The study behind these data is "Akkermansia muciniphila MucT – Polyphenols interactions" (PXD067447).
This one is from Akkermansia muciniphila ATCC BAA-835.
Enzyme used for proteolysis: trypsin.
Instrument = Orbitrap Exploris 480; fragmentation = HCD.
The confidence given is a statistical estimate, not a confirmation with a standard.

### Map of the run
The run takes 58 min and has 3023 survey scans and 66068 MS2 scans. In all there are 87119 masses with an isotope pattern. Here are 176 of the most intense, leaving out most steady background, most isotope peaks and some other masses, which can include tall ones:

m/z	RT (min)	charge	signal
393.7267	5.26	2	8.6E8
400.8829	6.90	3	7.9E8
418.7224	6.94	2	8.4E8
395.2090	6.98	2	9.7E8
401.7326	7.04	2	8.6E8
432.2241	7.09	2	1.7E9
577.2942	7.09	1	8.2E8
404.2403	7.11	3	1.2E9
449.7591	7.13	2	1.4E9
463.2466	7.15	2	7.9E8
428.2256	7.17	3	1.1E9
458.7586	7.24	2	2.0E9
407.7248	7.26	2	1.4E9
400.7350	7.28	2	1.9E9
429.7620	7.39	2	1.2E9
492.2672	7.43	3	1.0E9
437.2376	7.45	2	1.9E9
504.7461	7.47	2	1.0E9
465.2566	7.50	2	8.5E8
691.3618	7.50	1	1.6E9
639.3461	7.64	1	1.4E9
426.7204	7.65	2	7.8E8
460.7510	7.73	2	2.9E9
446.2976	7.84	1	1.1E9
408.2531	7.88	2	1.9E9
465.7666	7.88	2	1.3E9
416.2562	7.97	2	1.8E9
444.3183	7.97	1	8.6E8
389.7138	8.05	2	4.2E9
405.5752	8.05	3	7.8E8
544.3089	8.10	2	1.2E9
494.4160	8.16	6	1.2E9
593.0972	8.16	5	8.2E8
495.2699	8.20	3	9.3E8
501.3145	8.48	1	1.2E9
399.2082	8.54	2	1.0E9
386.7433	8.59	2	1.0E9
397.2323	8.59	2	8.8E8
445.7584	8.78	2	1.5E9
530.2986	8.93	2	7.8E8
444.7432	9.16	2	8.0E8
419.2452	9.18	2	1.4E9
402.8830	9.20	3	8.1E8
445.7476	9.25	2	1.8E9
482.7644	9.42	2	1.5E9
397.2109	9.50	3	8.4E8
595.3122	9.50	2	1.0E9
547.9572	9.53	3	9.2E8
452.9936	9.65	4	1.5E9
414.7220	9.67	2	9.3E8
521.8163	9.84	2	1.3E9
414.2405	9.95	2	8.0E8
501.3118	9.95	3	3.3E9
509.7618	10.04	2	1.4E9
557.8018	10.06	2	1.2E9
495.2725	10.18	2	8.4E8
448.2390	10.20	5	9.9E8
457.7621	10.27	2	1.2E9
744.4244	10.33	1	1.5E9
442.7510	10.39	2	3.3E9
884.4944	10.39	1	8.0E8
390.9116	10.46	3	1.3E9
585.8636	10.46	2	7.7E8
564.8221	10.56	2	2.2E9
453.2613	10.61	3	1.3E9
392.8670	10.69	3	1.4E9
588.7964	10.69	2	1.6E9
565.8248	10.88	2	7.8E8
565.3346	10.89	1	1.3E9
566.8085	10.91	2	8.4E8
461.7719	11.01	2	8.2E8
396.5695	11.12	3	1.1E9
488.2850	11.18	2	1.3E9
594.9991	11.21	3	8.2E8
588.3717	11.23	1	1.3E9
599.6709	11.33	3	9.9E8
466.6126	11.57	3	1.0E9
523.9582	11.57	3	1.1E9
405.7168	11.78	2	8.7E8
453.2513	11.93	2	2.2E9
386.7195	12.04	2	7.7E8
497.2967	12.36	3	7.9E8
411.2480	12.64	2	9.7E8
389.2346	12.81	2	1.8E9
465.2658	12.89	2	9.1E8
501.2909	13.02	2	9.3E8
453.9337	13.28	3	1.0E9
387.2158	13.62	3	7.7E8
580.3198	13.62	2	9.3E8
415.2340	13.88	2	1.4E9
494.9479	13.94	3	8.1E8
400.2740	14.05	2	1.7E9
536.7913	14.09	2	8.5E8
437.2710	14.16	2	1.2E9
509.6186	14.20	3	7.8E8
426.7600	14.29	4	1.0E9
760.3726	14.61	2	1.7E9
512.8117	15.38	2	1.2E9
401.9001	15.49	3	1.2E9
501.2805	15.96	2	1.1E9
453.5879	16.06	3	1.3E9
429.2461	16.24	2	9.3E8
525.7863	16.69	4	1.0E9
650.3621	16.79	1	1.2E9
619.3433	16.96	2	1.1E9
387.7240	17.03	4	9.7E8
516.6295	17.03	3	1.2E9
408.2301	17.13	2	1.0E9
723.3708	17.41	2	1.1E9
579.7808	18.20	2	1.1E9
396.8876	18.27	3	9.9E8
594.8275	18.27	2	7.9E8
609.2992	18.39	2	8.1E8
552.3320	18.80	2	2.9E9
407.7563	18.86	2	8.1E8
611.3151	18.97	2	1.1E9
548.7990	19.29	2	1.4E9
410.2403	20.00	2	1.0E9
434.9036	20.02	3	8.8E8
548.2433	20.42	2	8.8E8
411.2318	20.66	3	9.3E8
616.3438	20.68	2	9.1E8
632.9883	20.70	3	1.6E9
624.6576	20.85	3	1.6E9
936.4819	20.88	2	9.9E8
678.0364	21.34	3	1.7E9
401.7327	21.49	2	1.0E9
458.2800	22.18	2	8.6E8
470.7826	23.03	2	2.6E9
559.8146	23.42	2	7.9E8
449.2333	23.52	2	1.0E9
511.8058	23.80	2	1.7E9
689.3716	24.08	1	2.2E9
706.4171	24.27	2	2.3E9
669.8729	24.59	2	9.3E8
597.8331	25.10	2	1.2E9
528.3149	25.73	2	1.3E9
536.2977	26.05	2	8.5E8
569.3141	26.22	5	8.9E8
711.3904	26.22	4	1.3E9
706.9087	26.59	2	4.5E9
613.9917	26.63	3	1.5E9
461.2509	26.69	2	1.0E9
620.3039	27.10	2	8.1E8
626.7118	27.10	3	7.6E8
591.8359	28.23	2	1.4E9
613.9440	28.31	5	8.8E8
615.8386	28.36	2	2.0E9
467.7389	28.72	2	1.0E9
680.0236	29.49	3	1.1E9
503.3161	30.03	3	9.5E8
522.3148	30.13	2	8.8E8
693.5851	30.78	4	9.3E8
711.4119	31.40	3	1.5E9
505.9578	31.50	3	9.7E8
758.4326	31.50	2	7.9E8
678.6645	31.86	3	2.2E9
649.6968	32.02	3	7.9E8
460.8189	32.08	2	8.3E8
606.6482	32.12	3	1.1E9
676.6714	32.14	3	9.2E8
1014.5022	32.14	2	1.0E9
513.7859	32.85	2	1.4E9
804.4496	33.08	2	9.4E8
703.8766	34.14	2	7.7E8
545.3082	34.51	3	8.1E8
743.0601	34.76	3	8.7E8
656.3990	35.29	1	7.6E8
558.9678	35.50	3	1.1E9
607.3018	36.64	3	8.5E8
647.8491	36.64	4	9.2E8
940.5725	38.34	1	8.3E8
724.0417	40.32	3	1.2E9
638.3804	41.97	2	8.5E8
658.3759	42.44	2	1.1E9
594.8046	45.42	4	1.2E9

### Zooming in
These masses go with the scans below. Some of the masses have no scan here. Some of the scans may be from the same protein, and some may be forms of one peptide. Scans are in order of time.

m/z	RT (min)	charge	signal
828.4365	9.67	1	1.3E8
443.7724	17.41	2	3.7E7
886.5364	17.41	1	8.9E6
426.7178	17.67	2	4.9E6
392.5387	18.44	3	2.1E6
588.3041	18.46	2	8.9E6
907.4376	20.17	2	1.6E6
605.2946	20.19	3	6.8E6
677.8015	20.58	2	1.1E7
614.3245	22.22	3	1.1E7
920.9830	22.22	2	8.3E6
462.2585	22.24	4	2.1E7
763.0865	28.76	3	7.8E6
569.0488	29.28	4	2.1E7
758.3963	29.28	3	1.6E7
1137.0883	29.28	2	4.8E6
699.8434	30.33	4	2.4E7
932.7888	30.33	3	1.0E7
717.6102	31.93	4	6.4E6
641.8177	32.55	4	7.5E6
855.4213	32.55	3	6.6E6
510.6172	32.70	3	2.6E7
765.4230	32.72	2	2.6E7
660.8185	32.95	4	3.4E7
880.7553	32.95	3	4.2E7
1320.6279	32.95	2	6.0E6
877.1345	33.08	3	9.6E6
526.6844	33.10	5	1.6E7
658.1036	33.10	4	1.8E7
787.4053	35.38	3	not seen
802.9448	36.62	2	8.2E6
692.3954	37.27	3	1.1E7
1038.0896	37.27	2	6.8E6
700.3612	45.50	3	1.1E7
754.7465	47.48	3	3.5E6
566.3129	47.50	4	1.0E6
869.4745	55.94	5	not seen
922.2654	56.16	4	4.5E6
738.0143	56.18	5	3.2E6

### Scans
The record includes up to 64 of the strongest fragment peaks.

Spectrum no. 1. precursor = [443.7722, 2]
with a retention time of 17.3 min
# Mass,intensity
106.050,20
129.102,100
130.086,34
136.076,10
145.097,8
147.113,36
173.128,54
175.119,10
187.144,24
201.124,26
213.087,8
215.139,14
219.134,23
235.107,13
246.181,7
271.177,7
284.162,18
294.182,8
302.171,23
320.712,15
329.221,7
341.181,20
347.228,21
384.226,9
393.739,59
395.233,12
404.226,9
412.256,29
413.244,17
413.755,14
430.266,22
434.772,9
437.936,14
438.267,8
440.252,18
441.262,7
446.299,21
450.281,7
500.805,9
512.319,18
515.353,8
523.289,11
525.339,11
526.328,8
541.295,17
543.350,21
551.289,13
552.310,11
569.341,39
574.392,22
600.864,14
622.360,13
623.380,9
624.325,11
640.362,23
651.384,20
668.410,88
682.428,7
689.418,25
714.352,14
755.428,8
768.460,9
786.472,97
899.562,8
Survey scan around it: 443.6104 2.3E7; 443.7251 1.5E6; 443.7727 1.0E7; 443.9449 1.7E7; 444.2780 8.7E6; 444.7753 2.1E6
Peak labels:
a2	129.102
b7	668.410
b6	569.341
y2-H2O	201.124
y2	219.134
b7-NH3	651.384
y1	106.050
b5	512.319
b6-NH3	552.310
int(NLGV)	384.226
Proposed sequence: VGKNLGVIS
Confidence: 0.95
Another precursor seems to contribute: KSITLPDKVTVK, charge 3, m/z 443.61; its peaks: y1 147.113, y2 246.181, b3 329.221, y3 347.228, b4 430.266, y4 446.299, b5 543.350, y5 574.392, y6 689.418, b7 755.428, y7 786.472, y8 899.562

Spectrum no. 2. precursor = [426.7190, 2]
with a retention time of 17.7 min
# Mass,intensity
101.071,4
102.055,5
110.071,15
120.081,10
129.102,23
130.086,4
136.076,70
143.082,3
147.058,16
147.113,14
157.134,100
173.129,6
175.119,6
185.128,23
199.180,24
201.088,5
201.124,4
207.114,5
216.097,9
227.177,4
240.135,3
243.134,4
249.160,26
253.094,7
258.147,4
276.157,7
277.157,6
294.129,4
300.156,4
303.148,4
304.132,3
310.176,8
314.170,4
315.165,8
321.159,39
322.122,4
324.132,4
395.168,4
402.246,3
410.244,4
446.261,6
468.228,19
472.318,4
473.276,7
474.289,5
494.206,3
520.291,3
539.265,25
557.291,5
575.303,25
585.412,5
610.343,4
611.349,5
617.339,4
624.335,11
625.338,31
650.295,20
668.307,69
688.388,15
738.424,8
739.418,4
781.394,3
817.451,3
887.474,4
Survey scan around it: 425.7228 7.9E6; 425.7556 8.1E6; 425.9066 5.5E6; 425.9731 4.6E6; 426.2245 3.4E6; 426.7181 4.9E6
Peak labels:
a2	157.134
y5	668.307
y2	321.159
y4	539.265
y1-H2O	129.102
b2	185.128
y5-H2O	650.295
y3	468.228
y1	147.113
imm F	120.081
int(EA)	201.088
imm E	102.055
int(FC[Propionamide]-CO)	294.129
int(FC[Propionamide])	322.122
int(IE)	243.134
b3	314.170
y1-NH3	130.086
y2-H2O	303.148
y6	781.394
y2-NH3	304.132
Proposed sequence: AIEAFC[Propionamide]K
Confidence: 0.90

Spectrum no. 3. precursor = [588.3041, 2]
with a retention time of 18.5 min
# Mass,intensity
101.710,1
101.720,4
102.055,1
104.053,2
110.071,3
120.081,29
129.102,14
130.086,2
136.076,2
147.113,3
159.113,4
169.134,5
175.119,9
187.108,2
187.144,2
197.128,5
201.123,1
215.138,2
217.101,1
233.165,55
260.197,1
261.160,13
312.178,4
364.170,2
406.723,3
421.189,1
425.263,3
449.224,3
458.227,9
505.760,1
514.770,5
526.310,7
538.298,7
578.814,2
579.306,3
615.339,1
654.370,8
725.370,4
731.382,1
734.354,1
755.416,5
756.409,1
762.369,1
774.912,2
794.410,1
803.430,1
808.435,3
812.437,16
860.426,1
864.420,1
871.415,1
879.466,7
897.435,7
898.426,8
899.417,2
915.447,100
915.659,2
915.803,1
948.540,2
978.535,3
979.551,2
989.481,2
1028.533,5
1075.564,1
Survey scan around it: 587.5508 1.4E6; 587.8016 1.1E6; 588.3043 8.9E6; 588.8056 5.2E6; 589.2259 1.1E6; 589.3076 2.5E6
Peak labels:
y8	915.447
a2	233.165
imm F	120.081
y7	812.437
b2	261.160
y8²⁺	458.227
y1	175.119
y8-NH3	898.426
y5	654.370
y8-H2O	897.435
y4	526.310
y9	1028.533
int(TL-H2O)	197.128
y9²⁺	514.770
y6	755.416
y2	312.178
imm H	110.071
y3	425.263
y8-H2O²⁺	449.224
y7²⁺	406.723
int(TL)	215.138
b3	364.170
int(TL-CO)	187.144
y9-H2O²⁺	505.760
int(IC)	217.101
b4	421.189
Proposed sequence: FICGTQTLHR
Confidence: 0.99

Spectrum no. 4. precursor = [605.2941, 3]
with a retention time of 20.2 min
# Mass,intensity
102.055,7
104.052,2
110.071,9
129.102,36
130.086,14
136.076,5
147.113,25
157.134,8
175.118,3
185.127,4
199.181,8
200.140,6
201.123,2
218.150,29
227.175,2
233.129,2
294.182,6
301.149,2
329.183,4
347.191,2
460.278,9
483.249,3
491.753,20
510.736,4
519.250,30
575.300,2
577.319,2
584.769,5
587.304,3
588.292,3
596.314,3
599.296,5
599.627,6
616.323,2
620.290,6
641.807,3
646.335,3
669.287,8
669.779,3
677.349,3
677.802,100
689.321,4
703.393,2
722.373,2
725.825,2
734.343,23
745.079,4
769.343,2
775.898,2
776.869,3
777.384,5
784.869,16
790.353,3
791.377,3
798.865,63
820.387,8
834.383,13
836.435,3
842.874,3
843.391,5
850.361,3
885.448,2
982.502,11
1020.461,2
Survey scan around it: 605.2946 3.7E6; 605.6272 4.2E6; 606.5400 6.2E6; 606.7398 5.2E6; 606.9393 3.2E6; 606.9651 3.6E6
Peak labels:
b11²⁺	677.802
b13²⁺	798.865
y1-H2O	129.102
b8²⁺	519.250
y2	218.150
y1	147.113
b12²⁺	734.343
y1-NH3	130.086
b14²⁺	834.383
b3	460.278
y14-H2O²⁺	820.387
b11-NH3²⁺	669.287
imm E	102.055
precursor-H2O³⁺ iso1	599.627
b10²⁺	620.290
y2-H2O	200.140
y7	777.384
precursor-H2O³⁺	599.296
imm Y	136.076
b9²⁺	584.769
y3-H2O	329.183
b8-NH3²⁺	510.736
y6	646.335
b13-NH3²⁺	790.353
b5-NH3	677.349
y5	575.300
imm M	104.052
y2-NH3	201.123
y3	347.191
b8-NH3	1020.461
b12-NH3²⁺	725.825
Proposed sequence: RFRYANNDMADLEAK
Confidence: 0.99

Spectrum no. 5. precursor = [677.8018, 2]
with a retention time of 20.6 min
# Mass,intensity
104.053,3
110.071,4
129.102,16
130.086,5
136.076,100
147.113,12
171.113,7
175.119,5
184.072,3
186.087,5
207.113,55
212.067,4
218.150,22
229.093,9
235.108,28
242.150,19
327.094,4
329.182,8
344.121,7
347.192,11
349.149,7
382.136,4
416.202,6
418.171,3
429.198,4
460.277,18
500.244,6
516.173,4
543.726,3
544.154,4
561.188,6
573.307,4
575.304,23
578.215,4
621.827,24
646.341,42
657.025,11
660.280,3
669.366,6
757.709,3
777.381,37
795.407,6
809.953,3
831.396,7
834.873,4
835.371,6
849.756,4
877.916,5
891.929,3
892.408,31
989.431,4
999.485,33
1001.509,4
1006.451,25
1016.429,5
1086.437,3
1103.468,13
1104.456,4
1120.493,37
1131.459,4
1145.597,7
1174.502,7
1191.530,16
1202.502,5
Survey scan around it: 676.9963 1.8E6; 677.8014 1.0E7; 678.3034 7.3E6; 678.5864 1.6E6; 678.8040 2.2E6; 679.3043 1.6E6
Relative to scan 4, the neutral mass is about 459.27 Da lighter. Recurring here: that scan's y1, y2, y3, y5, y6 and y7.
Peak labels:
imm Y	136.076
a2	207.113
y6	646.341
y10	1120.493
y7	777.381
y8	892.408
b2	235.108
y9	1006.451
y5	575.304
y2	218.150
y4	460.277
y1-H2O	129.102
y11	1191.530
y10-NH3	1103.468
y1	147.113
y3	347.192
int(NN)	229.093
y3-H2O	329.182
b3	349.149
int(NND)	344.121
y11-NH3	1174.502
y1-NH3	130.086
int(AN)	186.087
y9-NH3	989.431
b5	578.215
int(ADLE)	429.198
imm M	104.053
Proposed sequence: YANNDMADLEAK
Confidence: 0.99

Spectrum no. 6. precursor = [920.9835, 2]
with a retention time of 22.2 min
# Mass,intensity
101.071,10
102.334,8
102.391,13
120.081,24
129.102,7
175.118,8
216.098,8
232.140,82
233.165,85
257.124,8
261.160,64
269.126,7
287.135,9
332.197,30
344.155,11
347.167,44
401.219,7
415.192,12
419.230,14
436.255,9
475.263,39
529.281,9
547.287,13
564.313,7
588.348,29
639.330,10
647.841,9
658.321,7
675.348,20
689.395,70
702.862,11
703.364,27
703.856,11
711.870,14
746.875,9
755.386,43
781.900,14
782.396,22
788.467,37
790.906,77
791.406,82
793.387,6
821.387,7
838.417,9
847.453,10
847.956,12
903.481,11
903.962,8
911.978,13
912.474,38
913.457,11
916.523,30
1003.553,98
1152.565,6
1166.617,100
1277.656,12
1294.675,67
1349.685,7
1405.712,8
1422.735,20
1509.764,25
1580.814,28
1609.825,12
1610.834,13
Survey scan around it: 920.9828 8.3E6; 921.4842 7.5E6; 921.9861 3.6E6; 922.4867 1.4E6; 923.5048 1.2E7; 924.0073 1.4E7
Peak labels:
y10	1166.617
y9	1003.553
a2	233.165
y2	232.140
y14²⁺ iso1	791.406
y14²⁺	790.906
y6	689.395
y11	1294.675
b2	261.160
y3	347.167
y13²⁺	755.386
y4	475.263
precursor-NH3²⁺	912.474
y7	788.467
b3	332.197
y8	916.523
y5	588.348
y14	1580.814
y12-NH3²⁺	703.364
y13	1509.764
imm F	120.081
y14-NH3²⁺	782.396
y12	1422.735
b6	675.348
y12²⁺	711.870
y14-H2O²⁺	781.900
b4	419.230
b14 iso1	1610.834
b5	547.287
precursor-H2O²⁺	911.978
int(ASQQ)	415.192
y15²⁺ iso1	847.956
y11-NH3	1277.656
b14	1609.825
y12-H2O²⁺	702.862
int(SQQ)	344.155
imm Q	101.071
y11-NH3²⁺	639.330
y15²⁺	847.453
y11²⁺	647.841
b5-H2O	529.281
y13-NH3²⁺	746.875
b7	838.417
int(ASQ)	287.135
int(SQ)	216.098
y12-NH3	1405.712
y1	175.118
int(QQ)	257.124
b4-H2O	401.219
b6-NH3	658.321
b12-NH3	1349.685
b7-NH3	821.387
int(ASQ-H2O)	269.126
b10	1152.565
Proposed sequence: FIASQQYSQVTLKDGR
Confidence: 0.99

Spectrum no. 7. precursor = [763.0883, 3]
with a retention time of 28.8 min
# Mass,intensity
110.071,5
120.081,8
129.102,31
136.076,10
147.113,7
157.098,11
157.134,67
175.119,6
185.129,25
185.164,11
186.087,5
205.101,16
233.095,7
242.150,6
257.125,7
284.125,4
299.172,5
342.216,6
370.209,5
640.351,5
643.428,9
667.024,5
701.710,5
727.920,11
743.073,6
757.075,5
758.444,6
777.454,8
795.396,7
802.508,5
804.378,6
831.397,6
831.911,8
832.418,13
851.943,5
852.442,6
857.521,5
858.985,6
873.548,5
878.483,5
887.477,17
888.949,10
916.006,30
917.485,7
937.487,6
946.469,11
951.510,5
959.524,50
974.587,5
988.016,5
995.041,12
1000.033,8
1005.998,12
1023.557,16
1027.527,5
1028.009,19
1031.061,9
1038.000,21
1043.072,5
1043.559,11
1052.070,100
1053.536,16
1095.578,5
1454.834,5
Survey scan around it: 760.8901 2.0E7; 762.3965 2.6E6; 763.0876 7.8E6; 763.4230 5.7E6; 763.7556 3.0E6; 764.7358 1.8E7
Peak labels:
y21²⁺	1052.070
a2	157.134
y18²⁺	959.524
y1-H2O	129.102
y17²⁺	916.006
b2	185.129
y20²⁺	1023.557
y19²⁺	995.041
y13²⁺	727.920
y21-NH3²⁺	1043.559
imm Y	136.076
y5	643.428
y14²⁺	777.454
y1	147.113
y15²⁺	858.985
a5	342.216
b3	242.150
y21³⁺	701.710
precursor-H2O³⁺	757.075
int(GGA)	186.087
y13	1454.834
b4	299.172
y7	857.521
y16-H2O²⁺	878.483
b5	370.209
Proposed sequence: ALGGASGGYVSGPKEVVDVLRQK
Confidence: 0.99

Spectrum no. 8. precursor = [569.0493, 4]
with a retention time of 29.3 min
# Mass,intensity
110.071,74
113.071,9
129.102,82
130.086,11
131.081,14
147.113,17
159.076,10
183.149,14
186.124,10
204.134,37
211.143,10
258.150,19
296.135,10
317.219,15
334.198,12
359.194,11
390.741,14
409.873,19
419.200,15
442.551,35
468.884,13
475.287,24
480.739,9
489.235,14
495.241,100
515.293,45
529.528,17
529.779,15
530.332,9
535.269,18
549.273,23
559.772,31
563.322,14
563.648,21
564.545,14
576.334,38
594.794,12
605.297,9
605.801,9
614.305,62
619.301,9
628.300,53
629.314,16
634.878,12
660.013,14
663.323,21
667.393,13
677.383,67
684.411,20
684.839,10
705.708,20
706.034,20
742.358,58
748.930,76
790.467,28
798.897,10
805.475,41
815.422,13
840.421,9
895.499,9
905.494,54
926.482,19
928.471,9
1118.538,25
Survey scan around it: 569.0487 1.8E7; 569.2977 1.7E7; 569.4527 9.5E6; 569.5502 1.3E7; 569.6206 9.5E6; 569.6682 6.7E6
Peak labels:
b13³⁺	495.241
y1-H2O	129.102
imm H	110.071
y7	677.383
b13²⁺	742.358
y9	905.494
b11²⁺	628.300
y6	576.334
y2	204.134
b10²⁺	559.772
y8	790.467
b10	1118.538
y5	475.287
y19³⁺	705.708
y1	147.113
y19⁴⁺	529.528
y3	317.219
b11³⁺	419.200
y19⁴⁺ iso1	529.779
a2	131.081
precursor-H2O⁴⁺	564.545
y18³⁺	660.013
y1-NH3	130.086
b3	296.135
b12²⁺	684.839
y2-H2O	186.124
b14²⁺	798.897
b2	159.076
b15-H2O²⁺	840.421
b17³⁺	619.301
Proposed sequence: GTHEYRGLFGHIDITTGTLGK
Confidence: 0.99

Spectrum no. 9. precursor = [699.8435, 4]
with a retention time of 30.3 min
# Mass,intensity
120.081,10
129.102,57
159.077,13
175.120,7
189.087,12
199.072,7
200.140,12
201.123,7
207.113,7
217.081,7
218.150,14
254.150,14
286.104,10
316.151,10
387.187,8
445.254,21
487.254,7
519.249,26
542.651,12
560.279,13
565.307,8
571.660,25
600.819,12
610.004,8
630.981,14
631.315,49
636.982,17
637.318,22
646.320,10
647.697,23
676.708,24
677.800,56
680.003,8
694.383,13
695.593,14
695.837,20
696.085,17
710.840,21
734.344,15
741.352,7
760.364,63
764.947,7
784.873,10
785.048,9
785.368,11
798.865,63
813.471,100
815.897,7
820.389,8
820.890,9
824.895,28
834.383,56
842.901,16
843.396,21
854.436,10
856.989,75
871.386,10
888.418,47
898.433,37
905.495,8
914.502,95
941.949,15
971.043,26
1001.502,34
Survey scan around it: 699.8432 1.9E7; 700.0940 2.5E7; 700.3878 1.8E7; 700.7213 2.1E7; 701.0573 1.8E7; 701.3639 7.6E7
Against scan 4, this peptide measures about 982.48 Da heavier. The peaks in common include that scan's b8²⁺, b11²⁺, b12²⁺, b13²⁺ and b14²⁺.
Peak labels:
y8	760.364
b13²⁺	798.865
b11²⁺	677.800
b14²⁺	834.383
y7	631.315
y9	888.418
b15²⁺	898.433
y10	1001.502
b8²⁺	519.249
b16³⁺ iso1	637.318
y5	445.254
precursor-NH3⁴⁺ iso1	695.837
precursor-NH3⁴⁺ iso2	696.085
b16³⁺	636.982
b12²⁺	734.344
precursor-NH3⁴⁺	695.593
y6	560.279
b5	694.383
int(AK)	200.140
y12²⁺	600.819
y9-NH3	871.386
imm F	120.081
y11²⁺	565.307
y1	175.120
Proposed sequence: RFRYANNDMADLEAKLQEADAAGAR
Confidence: 0.99

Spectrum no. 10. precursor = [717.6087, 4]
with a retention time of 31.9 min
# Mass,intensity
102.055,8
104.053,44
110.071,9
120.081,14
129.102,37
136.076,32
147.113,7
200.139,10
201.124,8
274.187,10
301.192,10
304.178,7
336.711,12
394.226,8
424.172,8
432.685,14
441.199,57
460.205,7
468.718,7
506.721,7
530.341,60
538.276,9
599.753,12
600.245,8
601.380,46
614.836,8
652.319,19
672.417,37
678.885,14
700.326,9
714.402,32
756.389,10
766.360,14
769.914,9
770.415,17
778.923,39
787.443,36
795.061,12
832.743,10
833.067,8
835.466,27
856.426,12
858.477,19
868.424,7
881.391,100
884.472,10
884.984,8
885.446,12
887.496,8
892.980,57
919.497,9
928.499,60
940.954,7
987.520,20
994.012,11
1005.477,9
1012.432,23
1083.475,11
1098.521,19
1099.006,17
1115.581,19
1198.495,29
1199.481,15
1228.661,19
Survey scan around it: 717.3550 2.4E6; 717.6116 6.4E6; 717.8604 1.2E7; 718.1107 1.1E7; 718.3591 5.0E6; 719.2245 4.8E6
Peak labels:
b7	881.391
y5	530.341
y18²⁺	928.499
y17²⁺	892.980
b7²⁺	441.199
y6	601.380
imm M	104.053
y15²⁺	778.923
y7	672.417
y1-H2O	129.102
y8	787.443
y14²⁺	714.402
imm Y	136.076
b10	1198.495
y16²⁺	835.466
b8	1012.432
y10	987.520
y12	1228.661
y11	1115.581
b5	652.319
y9	858.477
y8-NH3	770.415
imm F	120.081
y13²⁺	678.885
b7-NH3²⁺	432.685
b6	766.360
y7²⁺	336.711
b10²⁺	599.753
b9	1083.475
y19²⁺	994.012
y17-NH3²⁺	884.472
int(AK)	200.139
y6²⁺	301.192
y15-H2O²⁺	769.914
b4	538.276
y18-H2O²⁺	919.497
b17²⁺	1005.477
imm E	102.055
y8²⁺	394.226
y12²⁺	614.836
y1	147.113
b2	304.178
b16²⁺	940.954
b8²⁺	506.721
Proposed sequence: FRYANNDMADLEAKLQEADAAGARVK
Confidence: 0.99

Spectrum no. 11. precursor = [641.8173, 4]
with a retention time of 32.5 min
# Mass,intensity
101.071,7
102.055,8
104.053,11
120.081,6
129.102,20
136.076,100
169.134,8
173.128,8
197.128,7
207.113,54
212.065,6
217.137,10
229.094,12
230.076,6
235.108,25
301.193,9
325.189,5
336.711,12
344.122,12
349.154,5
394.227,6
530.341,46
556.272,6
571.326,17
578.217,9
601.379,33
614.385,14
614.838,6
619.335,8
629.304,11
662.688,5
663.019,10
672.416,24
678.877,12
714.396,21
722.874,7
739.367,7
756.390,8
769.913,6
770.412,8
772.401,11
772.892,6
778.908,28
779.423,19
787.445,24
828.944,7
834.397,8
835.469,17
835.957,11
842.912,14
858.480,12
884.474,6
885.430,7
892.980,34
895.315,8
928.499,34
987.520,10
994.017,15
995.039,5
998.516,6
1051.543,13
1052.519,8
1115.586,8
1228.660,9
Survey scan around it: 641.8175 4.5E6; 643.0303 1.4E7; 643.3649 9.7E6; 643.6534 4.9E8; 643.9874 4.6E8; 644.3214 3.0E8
Relative to scan 10, this peptide measures about 303.17 Da lighter. The peaks in common include that scan's y12, y12²⁺, y13²⁺, y14²⁺, y16²⁺, y17²⁺, y18²⁺ and y19²⁺. Moved by the same mass: that scan's b4 to 235.108 (b2 here), b5 to 349.154 (b3 here), b7 to 578.217 (b5 here), b10 to 895.315 (b8 here).
Peak labels:
imm Y	136.076
a2	207.113
y5	530.341
y18²⁺	928.499
y17²⁺	892.980
y6	601.379
b2	235.108
y7	672.416
y8	787.445
y14²⁺	714.396
y1-H2O	129.102
y16²⁺	835.469
y19²⁺	994.017
y20²⁺	1051.543
y13²⁺	678.877
y7²⁺	336.711
int(NN)	229.094
int(NND)	344.122
y9	858.480
imm M	104.053
y19³⁺	663.019
y10	987.520
b5	578.217
y12	1228.660
y6²⁺	301.193
y18³⁺	619.335
imm E	102.055
y8-NH3	770.412
y11	1115.586
b8	895.315
y21³⁺	739.367
imm Q	101.071
y12²⁺	614.838
int(ND)	230.076
y17-NH3²⁺	884.474
y15-H2O²⁺	769.913
y8²⁺	394.227
b3	349.154
Proposed sequence: YANNDMADLEAKLQEADAAGARVK
Confidence: 0.99

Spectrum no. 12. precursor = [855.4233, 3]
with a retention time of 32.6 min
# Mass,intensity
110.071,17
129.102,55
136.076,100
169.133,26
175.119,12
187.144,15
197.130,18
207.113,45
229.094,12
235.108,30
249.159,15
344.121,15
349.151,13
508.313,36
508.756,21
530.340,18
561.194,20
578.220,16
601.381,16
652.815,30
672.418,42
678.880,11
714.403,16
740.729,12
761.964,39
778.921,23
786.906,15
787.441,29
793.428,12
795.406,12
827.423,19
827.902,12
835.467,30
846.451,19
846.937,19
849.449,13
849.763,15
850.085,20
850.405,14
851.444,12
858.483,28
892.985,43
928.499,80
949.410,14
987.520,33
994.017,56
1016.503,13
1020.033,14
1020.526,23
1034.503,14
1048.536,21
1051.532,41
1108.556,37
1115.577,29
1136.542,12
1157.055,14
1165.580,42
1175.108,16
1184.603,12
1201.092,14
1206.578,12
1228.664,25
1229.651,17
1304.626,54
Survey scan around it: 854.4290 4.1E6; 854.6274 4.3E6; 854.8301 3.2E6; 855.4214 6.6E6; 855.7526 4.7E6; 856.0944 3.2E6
Same neutral mass as scan 11, at another charge and at about the same time. Recurring here: that scan's y12, y13²⁺, y14²⁺, y16²⁺, y17²⁺, y18²⁺, y19²⁺ and y20²⁺.
Peak labels:
imm Y	136.076
y18²⁺	928.499
y19²⁺	994.017
y1-H2O	129.102
a2	207.113
y17²⁺	892.985
y22²⁺	1165.580
y7	672.418
y20²⁺	1051.532
y21²⁺	1108.556
y10	987.520
b2	235.108
y16²⁺	835.467
y11	1115.577
y8	787.441
y9	858.483
y12	1228.664
y15²⁺	778.921
b5-NH3	561.194
y5	530.340
y6	601.381
y14²⁺	714.403
b5	578.220
int(NND)	344.121
y23²⁺	1201.092
y22-NH3²⁺	1157.055
b3	349.151
int(NN)	229.094
y13²⁺	678.880
Proposed sequence: YANNDMADLEAKLQEADAAGARVK
Confidence: 0.99

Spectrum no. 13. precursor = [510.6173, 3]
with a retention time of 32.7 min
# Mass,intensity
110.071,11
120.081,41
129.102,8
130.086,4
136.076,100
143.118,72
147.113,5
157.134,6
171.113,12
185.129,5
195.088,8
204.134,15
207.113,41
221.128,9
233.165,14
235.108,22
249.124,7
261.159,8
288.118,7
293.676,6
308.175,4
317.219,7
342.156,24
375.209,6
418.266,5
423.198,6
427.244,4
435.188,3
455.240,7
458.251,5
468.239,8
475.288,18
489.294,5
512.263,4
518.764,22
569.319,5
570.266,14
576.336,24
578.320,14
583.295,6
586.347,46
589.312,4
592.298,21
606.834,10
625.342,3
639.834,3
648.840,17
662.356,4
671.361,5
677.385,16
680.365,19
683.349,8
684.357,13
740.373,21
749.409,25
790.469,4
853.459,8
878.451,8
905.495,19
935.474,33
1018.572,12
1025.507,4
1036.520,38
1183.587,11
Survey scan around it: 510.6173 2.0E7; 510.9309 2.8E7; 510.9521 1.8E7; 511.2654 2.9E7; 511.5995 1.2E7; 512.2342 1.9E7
Against scan 8, the neutral mass is about 743.34 Da lighter. Shared peaks include that scan's y1, y2, y3, y5, y6, y7, y8 and y9.
Peak labels:
a2	143.118
imm F	120.081
y6	576.336
int(FGH)	342.156
b7	740.373
y9	905.495
y13²⁺	680.365
y5	475.288
y7	677.385
y2	204.134
y11²⁺	578.320
b2	171.113
y10	1018.572
imm H	110.071
y12²⁺	606.834
y1-H2O	129.102
b8	853.459
y3	317.219
int(LFGH)	455.240
int(GHID)	423.198
y11-H2O²⁺	569.319
y4	418.266
y13-H2O²⁺	671.361
y1	147.113
int(GHI)	308.175
y8	790.469
y1-NH3	130.086
b5	512.263
b6	625.342
Proposed sequence: GLFGHIDITTGTLGK
Confidence: 0.99
Another precursor seems to contribute: YALFTGEYPWRK, charge 3, m/z 510.93; its peaks: b2 235.108, y3 489.294, y4 586.347, y5 749.409, y6 878.451, y7 935.474, y8 1036.520, y9 1183.587

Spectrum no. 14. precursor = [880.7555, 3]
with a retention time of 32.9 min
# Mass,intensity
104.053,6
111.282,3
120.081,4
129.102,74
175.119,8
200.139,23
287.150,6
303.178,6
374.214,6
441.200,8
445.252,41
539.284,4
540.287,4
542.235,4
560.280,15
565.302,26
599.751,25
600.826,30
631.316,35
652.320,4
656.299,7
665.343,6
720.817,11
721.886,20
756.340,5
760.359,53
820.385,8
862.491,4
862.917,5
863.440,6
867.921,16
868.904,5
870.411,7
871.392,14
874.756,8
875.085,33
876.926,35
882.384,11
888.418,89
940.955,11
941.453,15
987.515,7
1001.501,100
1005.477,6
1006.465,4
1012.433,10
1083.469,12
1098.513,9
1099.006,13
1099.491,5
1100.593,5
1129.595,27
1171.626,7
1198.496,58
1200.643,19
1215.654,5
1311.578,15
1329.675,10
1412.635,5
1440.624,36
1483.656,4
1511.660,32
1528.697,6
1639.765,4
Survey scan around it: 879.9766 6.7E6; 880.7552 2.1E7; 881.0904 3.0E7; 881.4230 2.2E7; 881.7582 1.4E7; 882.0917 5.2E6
Against scan 9, the neutral mass is about 156.10 Da lighter. The peaks in common include scan 9's y5, y6, y7, y8, y9, y10, y11²⁺ and y12²⁺. Moved by the same mass, divided by the ion's charge: that scan's b8²⁺ to 441.200 (b7²⁺ here), b11²⁺ to 599.751 (b10²⁺ here), b12²⁺ to 656.299 (b11²⁺ here), b13²⁺ to 720.817 (b12²⁺ here), b14²⁺ to 756.340 (b13²⁺ here).
Peak labels:
y10	1001.501
y9	888.418
b10	1198.496
y8	760.359
y5	445.252
b12	1440.624
b15²⁺	876.926
y7	631.316
precursor-NH3³⁺	875.085
b13	1511.660
y12²⁺	600.826
y11	1129.595
y11²⁺	565.302
b10²⁺	599.751
int(AK)	200.139
y14²⁺	721.886
y12	1200.643
b15-H2O²⁺	867.921
b11	1311.578
y6	560.280
b16²⁺ iso1	941.453
y9-NH3	871.392
b19²⁺ iso1	1099.006
b9	1083.469
b12²⁺	720.817
b16²⁺	940.955
y13	1329.675
b8	1012.433
b19²⁺	1098.513
precursor-H2O³⁺	874.756
y1	175.119
b7²⁺	441.200
b14²⁺	820.385
y9-H2O	870.411
b11²⁺	656.299
y3	303.178
imm M	104.053
b17²⁺	1005.477
b2-NH3	287.150
y13²⁺	665.343
y4	374.214
b13²⁺	756.340
a12	1412.635
a13	1483.656
b14	1639.765
imm F	120.081
b5	652.320
b9²⁺	542.235
Proposed sequence: FRYANNDMADLEAKLQEADAAGAR
Confidence: 0.99

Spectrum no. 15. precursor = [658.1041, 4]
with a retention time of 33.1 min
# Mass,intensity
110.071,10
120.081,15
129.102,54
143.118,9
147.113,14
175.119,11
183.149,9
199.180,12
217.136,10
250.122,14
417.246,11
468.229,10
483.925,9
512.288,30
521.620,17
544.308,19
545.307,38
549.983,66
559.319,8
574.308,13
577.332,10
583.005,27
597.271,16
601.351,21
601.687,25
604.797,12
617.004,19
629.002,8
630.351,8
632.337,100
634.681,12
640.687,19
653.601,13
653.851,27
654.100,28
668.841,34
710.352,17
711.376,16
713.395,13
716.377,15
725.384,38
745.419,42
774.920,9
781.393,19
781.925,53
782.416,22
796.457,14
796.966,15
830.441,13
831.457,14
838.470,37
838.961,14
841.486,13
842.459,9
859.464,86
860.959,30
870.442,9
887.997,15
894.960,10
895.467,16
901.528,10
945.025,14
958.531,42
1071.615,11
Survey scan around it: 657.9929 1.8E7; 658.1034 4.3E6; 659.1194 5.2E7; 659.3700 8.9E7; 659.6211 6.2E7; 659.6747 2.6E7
Peak labels:
y1-H2O	129.102
b15²⁺	860.959
precursor-NH3⁴⁺ iso1	654.100
precursor-NH3⁴⁺	653.851
y7	781.393
b17³⁺	640.687
b16³⁺	617.004
y6	710.352
y15²⁺ iso1	895.467
y5	597.271
imm F	120.081
y1	147.113
y2	250.122
b8	841.486
precursor-H2O⁴⁺	653.601
b15³⁺	574.308
y15²⁺	894.960
imm H	110.071
y4	468.229
Proposed sequence: IRTQISAAHTREQLDKAIEAFCK
Confidence: 0.90

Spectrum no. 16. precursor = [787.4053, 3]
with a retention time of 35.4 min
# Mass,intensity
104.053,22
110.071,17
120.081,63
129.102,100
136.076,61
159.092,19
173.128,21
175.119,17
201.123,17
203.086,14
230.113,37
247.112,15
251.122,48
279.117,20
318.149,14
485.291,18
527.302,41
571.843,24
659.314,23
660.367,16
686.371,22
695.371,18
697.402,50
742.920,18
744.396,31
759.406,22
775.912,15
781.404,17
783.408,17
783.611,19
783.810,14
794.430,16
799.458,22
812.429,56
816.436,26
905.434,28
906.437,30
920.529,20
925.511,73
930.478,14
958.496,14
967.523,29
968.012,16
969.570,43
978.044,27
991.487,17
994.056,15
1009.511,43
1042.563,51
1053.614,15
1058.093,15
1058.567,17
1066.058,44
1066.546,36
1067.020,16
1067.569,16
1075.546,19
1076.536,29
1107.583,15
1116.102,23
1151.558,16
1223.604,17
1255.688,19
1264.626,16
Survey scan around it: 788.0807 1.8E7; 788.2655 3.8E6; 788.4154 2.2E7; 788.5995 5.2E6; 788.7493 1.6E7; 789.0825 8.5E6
Peak labels:
y1-H2O	129.102
imm F	120.081
y19²⁺	1066.058
y18²⁺	1009.511
b2	230.113
y7	781.404
b11	1223.604
imm H	110.071
y13²⁺	775.912
y16²⁺	930.478
Proposed sequence: TQISAAHTREQLDKAIEAFCK
Confidence: 0.90
Another precursor seems to contribute: MFEDNKLLGNFKLDGISPAPR, charge 3, m/z 788.08; its peaks: y1 175.119, b2 279.117, y7 697.402, y8 812.429, y9 925.511, y10 1053.614

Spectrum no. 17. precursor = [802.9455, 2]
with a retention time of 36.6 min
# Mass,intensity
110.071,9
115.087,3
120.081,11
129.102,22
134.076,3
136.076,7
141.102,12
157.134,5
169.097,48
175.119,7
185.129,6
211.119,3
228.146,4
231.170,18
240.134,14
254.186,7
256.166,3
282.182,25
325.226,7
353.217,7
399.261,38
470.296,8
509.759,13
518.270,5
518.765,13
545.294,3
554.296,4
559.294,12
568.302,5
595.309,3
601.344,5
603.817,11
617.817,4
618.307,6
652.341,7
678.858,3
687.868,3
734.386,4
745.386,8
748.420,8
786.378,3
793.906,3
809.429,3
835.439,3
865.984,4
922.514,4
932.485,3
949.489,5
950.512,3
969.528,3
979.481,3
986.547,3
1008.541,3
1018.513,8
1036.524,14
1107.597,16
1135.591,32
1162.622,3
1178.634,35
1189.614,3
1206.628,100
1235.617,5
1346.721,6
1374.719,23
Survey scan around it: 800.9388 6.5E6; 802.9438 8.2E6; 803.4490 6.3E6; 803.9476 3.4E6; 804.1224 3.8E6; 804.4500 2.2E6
Peak labels:
b11	1206.628
int(AP)	169.097
y4	399.261
a11	1178.634
b10	1135.591
int(PAI)	282.182
b13	1374.719
y2	231.170
a10	1107.597
int(APA)	240.134
b9	1036.524
b9²⁺	518.765
b9-H2O²⁺	509.759
int(AP-CO)	141.102
b10-H2O²⁺	559.294
imm F	120.081
b11²⁺	603.817
y5	470.296
b6	748.420
b9-H2O	1018.513
b12²⁺	652.341
int(APAI)	353.217
imm Y	136.076
int(AI)	185.129
a13	1346.721
int(AI-CO)	157.134
b10²⁺	568.302
b5	601.344
b8	949.489
b2	228.146
b13²⁺	687.868
b7	835.439
b11-NH3²⁺	595.309
b13-H2O²⁺	678.858
b2-NH3	211.119
Proposed sequence: ARPYLFSNSVAPAIV
Confidence: 0.99

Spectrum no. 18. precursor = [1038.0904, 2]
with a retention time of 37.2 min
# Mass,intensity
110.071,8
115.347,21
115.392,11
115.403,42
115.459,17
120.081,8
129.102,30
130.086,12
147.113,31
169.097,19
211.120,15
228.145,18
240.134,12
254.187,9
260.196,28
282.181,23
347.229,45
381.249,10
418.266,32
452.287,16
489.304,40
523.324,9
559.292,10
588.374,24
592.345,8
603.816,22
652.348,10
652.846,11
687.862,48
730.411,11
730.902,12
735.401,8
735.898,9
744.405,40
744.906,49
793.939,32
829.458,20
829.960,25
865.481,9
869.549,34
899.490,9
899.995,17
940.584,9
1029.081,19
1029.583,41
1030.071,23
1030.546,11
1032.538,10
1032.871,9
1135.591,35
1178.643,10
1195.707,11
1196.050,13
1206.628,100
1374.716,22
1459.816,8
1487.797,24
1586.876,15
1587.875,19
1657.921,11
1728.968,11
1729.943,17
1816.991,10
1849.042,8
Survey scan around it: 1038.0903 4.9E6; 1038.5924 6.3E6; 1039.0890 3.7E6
Against scan 17, this peptide measures about 470.29 Da heavier. The peaks in common include scan 17's b2, b10, b11, b11²⁺, b12²⁺, b13 and b13²⁺. Shifted by that mass: scan 17's y4 to 869.549 (y9 here), y5 to 940.584 (y10 here).
Peak labels:
b11	1206.628
b14²⁺ iso1	744.906
b13²⁺	687.862
y3	347.229
precursor-NH3²⁺	1029.583
b14²⁺	744.405
y5	489.304
b10	1135.591
y9	869.549
b15²⁺	793.939
y4	418.266
y1	147.113
y1-H2O	129.102
y2	260.196
b16²⁺ iso1	829.960
y6	588.374
b14	1487.797
int(PAI)	282.181
b13	1374.716
b11²⁺	603.816
b16²⁺	829.458
int(AP)	169.097
b15 iso1	1587.875
precursor-H2O²⁺	1029.081
b2	228.145
b18-H2O²⁺ iso1	899.995
int(PAIVA)	452.287
b2-NH3	211.120
b15	1586.876
int(APA)	240.134
y1-NH3	130.086
b16	1657.921
b12²⁺ iso1	652.846
b6-H2O	730.411
b12²⁺	652.348
int(PAIV)	381.249
b10-H2O²⁺	559.292
b18-H2O²⁺	899.490
int(PAIVAA)	523.324
y10	940.584
b14-NH3²⁺	735.898
b14-H2O²⁺	735.401
a14	1459.816
imm F	120.081
Proposed sequence: ARPYLFSNSVAPAIVAASIK
Confidence: 0.99

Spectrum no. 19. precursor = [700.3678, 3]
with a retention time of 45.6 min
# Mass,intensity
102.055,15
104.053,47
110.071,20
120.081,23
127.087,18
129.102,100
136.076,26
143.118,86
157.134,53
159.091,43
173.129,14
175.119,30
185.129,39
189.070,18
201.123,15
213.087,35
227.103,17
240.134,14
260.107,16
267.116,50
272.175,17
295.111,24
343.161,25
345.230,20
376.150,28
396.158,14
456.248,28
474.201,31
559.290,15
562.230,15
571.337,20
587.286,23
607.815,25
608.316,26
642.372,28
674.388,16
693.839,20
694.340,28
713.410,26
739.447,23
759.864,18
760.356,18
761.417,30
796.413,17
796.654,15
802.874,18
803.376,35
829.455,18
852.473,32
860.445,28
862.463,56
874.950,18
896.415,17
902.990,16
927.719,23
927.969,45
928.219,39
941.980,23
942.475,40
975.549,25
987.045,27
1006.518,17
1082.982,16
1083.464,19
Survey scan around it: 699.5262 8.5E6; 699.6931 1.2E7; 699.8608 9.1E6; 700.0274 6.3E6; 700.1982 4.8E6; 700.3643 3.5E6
Peak labels:
y8	862.463
a2	267.116
imm M	104.053
y15²⁺	852.473
y7	761.417
y1	175.119
imm Y	136.076
y9	975.549
b2	295.111
imm F	120.081
y3	345.230
y6	674.388
y16²⁺	902.990
imm E	102.055
b3	396.158
Proposed sequence: MYTPEFKNILTSTLDGLR
Confidence: 0.90

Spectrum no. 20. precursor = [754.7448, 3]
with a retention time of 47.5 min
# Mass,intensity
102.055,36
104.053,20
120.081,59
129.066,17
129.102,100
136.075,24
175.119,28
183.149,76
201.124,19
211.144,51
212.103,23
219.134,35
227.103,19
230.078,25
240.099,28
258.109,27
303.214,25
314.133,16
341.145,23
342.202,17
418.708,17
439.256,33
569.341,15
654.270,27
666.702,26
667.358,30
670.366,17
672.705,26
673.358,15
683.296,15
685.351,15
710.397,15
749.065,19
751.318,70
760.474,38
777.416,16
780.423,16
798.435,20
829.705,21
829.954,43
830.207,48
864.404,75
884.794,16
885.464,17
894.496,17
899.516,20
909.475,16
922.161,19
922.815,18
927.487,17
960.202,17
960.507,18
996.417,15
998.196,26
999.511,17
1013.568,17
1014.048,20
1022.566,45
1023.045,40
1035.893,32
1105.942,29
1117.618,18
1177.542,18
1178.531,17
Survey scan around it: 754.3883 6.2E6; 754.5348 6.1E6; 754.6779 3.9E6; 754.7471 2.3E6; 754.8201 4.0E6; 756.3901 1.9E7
Peak labels:
imm F	120.081
a1	102.055
y2	219.134
b2-H2O	240.099
b2	258.109
b7	798.435
precursor-NH3³⁺	749.065
y2-H2O	201.124
b8	927.487
b7-H2O	780.423
b8-H2O	909.475
b6	685.351
Proposed sequence: EQLDKAIEAFCKVGKNLGVIS
Confidence: 0.90

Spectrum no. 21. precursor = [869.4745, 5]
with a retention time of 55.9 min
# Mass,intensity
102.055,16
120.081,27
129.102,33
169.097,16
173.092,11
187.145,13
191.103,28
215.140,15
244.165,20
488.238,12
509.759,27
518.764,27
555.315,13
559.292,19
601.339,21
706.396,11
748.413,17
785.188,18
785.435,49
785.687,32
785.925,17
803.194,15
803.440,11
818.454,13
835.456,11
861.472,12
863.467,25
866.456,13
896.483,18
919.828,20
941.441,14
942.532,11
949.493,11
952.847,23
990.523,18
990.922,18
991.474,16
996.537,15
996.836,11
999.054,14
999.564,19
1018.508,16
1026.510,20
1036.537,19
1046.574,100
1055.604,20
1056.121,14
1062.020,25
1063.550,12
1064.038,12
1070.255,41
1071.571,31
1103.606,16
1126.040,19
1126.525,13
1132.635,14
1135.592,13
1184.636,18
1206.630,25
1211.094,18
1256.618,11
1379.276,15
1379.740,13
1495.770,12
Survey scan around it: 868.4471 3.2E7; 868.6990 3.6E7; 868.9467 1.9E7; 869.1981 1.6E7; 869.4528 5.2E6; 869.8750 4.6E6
Relative to scan 17, this peptide measures about 2738.46 Da heavier. The peaks in common include that scan's b5, b6, b7, b8, b9, b9²⁺, b10 and b11.
Peak labels:
y29³⁺	1046.574
b15-NH3²⁺	785.435
y30³⁺	1070.255
y1-H2O	129.102
y9-NH3	1071.571
imm F	120.081
b9²⁺	518.764
b9-H2O²⁺	509.759
b11	1206.630
y26³⁺	952.847
b5	601.339
y25³⁺	919.828
b10-H2O²⁺	559.292
b9	1036.537
b6	748.413
int(AP)	169.097
b9-H2O	1018.508
imm E	102.055
b10	1135.592
b7	835.456
b8	949.493
y3-NH3²⁺	173.092
Proposed sequence: ARPYLFSNSVAPAIVAASIKVLDLLEQSTEARDRVEANTK
Confidence: 0.60

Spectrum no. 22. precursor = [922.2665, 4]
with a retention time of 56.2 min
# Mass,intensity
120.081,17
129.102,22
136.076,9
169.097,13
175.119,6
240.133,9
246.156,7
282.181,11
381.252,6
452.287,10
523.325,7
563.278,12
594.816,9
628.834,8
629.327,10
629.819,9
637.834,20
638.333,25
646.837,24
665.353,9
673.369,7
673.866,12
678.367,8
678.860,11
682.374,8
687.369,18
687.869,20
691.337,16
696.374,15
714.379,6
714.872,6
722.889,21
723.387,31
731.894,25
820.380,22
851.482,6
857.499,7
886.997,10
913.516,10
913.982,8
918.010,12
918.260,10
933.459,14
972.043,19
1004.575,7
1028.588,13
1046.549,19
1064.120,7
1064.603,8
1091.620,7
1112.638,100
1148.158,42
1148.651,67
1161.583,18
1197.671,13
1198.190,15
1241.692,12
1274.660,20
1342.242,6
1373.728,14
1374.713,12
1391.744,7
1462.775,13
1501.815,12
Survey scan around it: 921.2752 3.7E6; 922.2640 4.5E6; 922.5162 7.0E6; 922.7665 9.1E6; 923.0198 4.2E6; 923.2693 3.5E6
Peak labels:
y21²⁺	1112.638
b22-NH3²⁺	1148.651
y22²⁺	1148.158
b13-NH3²⁺	723.387
b13²⁺	731.894
b11-NH3²⁺	638.333
b11²⁺	646.837
y7	820.380
b13-H2O²⁺	722.889
b12-NH3²⁺	687.869
y11	1274.660
y11²⁺	637.834
y18²⁺	972.043
y9	1046.549
y12²⁺	687.369
y10	1161.583
b2-H2O²⁺	120.081
y6	691.337
b23-NH3²⁺	1198.190
b12²⁺	696.374
y8	933.459
y12	1373.728
int(AP)	169.097
b13	1462.775
y19²⁺	1028.588
b12-NH3	1374.713
precursor-NH3⁴⁺	918.010
y13	1501.815
y5	563.278
int(PAI)	282.181
y12-NH3²⁺	678.860
y11-NH3²⁺	629.327
precursor-NH3⁴⁺ iso1	918.260
int(PAIVA)	452.287
y16²⁺	886.997
imm Y	136.076
b2-NH3	240.133
b10-NH3²⁺	594.816
y12-H2O²⁺	678.367
y11-H2O²⁺	628.834
int(PAIVAA)	523.325
y2	246.156
b8	1004.575
b12	1391.744
b7	857.499
y1	175.119
y15²⁺	851.482
int(PAIV)	381.252
Proposed sequence: QKARPYLFSNSVAPAIVAASIKVLDLLEQSTEAR
Confidence: 0.99

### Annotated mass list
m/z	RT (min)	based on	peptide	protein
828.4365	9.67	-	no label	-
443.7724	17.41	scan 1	VGKNLGVIS	kbl
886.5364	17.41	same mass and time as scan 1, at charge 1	VGKNLGVIS	kbl
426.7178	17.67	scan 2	AIEAFC[Propionamide]K	kbl
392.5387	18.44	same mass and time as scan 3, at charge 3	FICGTQTLHR	kbl
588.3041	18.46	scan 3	FICGTQTLHR	kbl
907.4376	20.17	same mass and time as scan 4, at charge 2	RFRYANNDMADLEAK	kbl
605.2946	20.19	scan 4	RFRYANNDMADLEAK	kbl
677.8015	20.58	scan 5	YANNDMADLEAK	kbl
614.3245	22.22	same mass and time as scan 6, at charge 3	FIASQQYSQVTLKDGR	kbl
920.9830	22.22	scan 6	FIASQQYSQVTLKDGR	kbl
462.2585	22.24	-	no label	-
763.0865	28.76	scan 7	ALGGASGGYVSGPKEVVDVLRQK	kbl
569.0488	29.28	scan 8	GTHEYRGLFGHIDITTGTLGK	kbl
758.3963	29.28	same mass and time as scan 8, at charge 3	GTHEYRGLFGHIDITTGTLGK	kbl
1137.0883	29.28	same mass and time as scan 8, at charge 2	GTHEYRGLFGHIDITTGTLGK	kbl
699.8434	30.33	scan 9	RFRYANNDMADLEAKLQEADAAGAR	kbl
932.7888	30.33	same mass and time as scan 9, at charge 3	RFRYANNDMADLEAKLQEADAAGAR	kbl
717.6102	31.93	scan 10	FRYANNDMADLEAKLQEADAAGARVK	kbl
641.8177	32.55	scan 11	YANNDMADLEAKLQEADAAGARVK	kbl
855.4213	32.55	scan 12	YANNDMADLEAKLQEADAAGARVK	kbl
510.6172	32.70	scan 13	GLFGHIDITTGTLGK	kbl
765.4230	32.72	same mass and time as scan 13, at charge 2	GLFGHIDITTGTLGK	kbl
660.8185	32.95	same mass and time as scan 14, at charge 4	FRYANNDMADLEAKLQEADAAGAR	kbl
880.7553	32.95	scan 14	FRYANNDMADLEAKLQEADAAGAR	kbl
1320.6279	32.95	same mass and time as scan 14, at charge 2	FRYANNDMADLEAKLQEADAAGAR	kbl
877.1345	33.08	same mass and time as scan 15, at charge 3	IRTQISAAHTREQLDKAIEAFCK	kbl
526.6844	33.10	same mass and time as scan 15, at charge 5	IRTQISAAHTREQLDKAIEAFCK	kbl
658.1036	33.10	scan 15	IRTQISAAHTREQLDKAIEAFCK	kbl
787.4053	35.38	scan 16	TQISAAHTREQLDKAIEAFCK	kbl
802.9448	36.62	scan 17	ARPYLFSNSVAPAIV	kbl
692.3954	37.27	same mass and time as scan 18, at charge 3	ARPYLFSNSVAPAIVAASIK	kbl
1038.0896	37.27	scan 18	ARPYLFSNSVAPAIVAASIK	kbl
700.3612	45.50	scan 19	MYTPEFKNILTSTLDGLR	kbl
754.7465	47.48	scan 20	EQLDKAIEAFCKVGKNLGVIS	kbl
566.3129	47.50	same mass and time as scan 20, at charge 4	EQLDKAIEAFCKVGKNLGVIS	kbl
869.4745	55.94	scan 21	ARPYLFSNSVAPAIVAASIKVLDLLEQSTEARDRVEANTK (uncertain)	kbl, if the peptide is right
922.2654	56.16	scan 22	QKARPYLFSNSVAPAIVAASIKVLDLLEQSTEAR	kbl
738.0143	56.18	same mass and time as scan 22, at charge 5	QKARPYLFSNSVAPAIVAASIKVLDLLEQSTEAR	kbl

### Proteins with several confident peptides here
- Scans 1, 2, 3, 4, 5, 6, 7, 8, 9, 10, 11, 12, 13, 14, 15, 16, 17, 18, 19, 20 and 22: 20 peptides of 2-amino-3-ketobutyrate coenzyme A ligase (kbl, B2ULD3). These scans cover residues 1-18, 28-43, 82-91, 151-177, 225-300 and 368-399 of its 399 residues. Scan 21 may belong here too.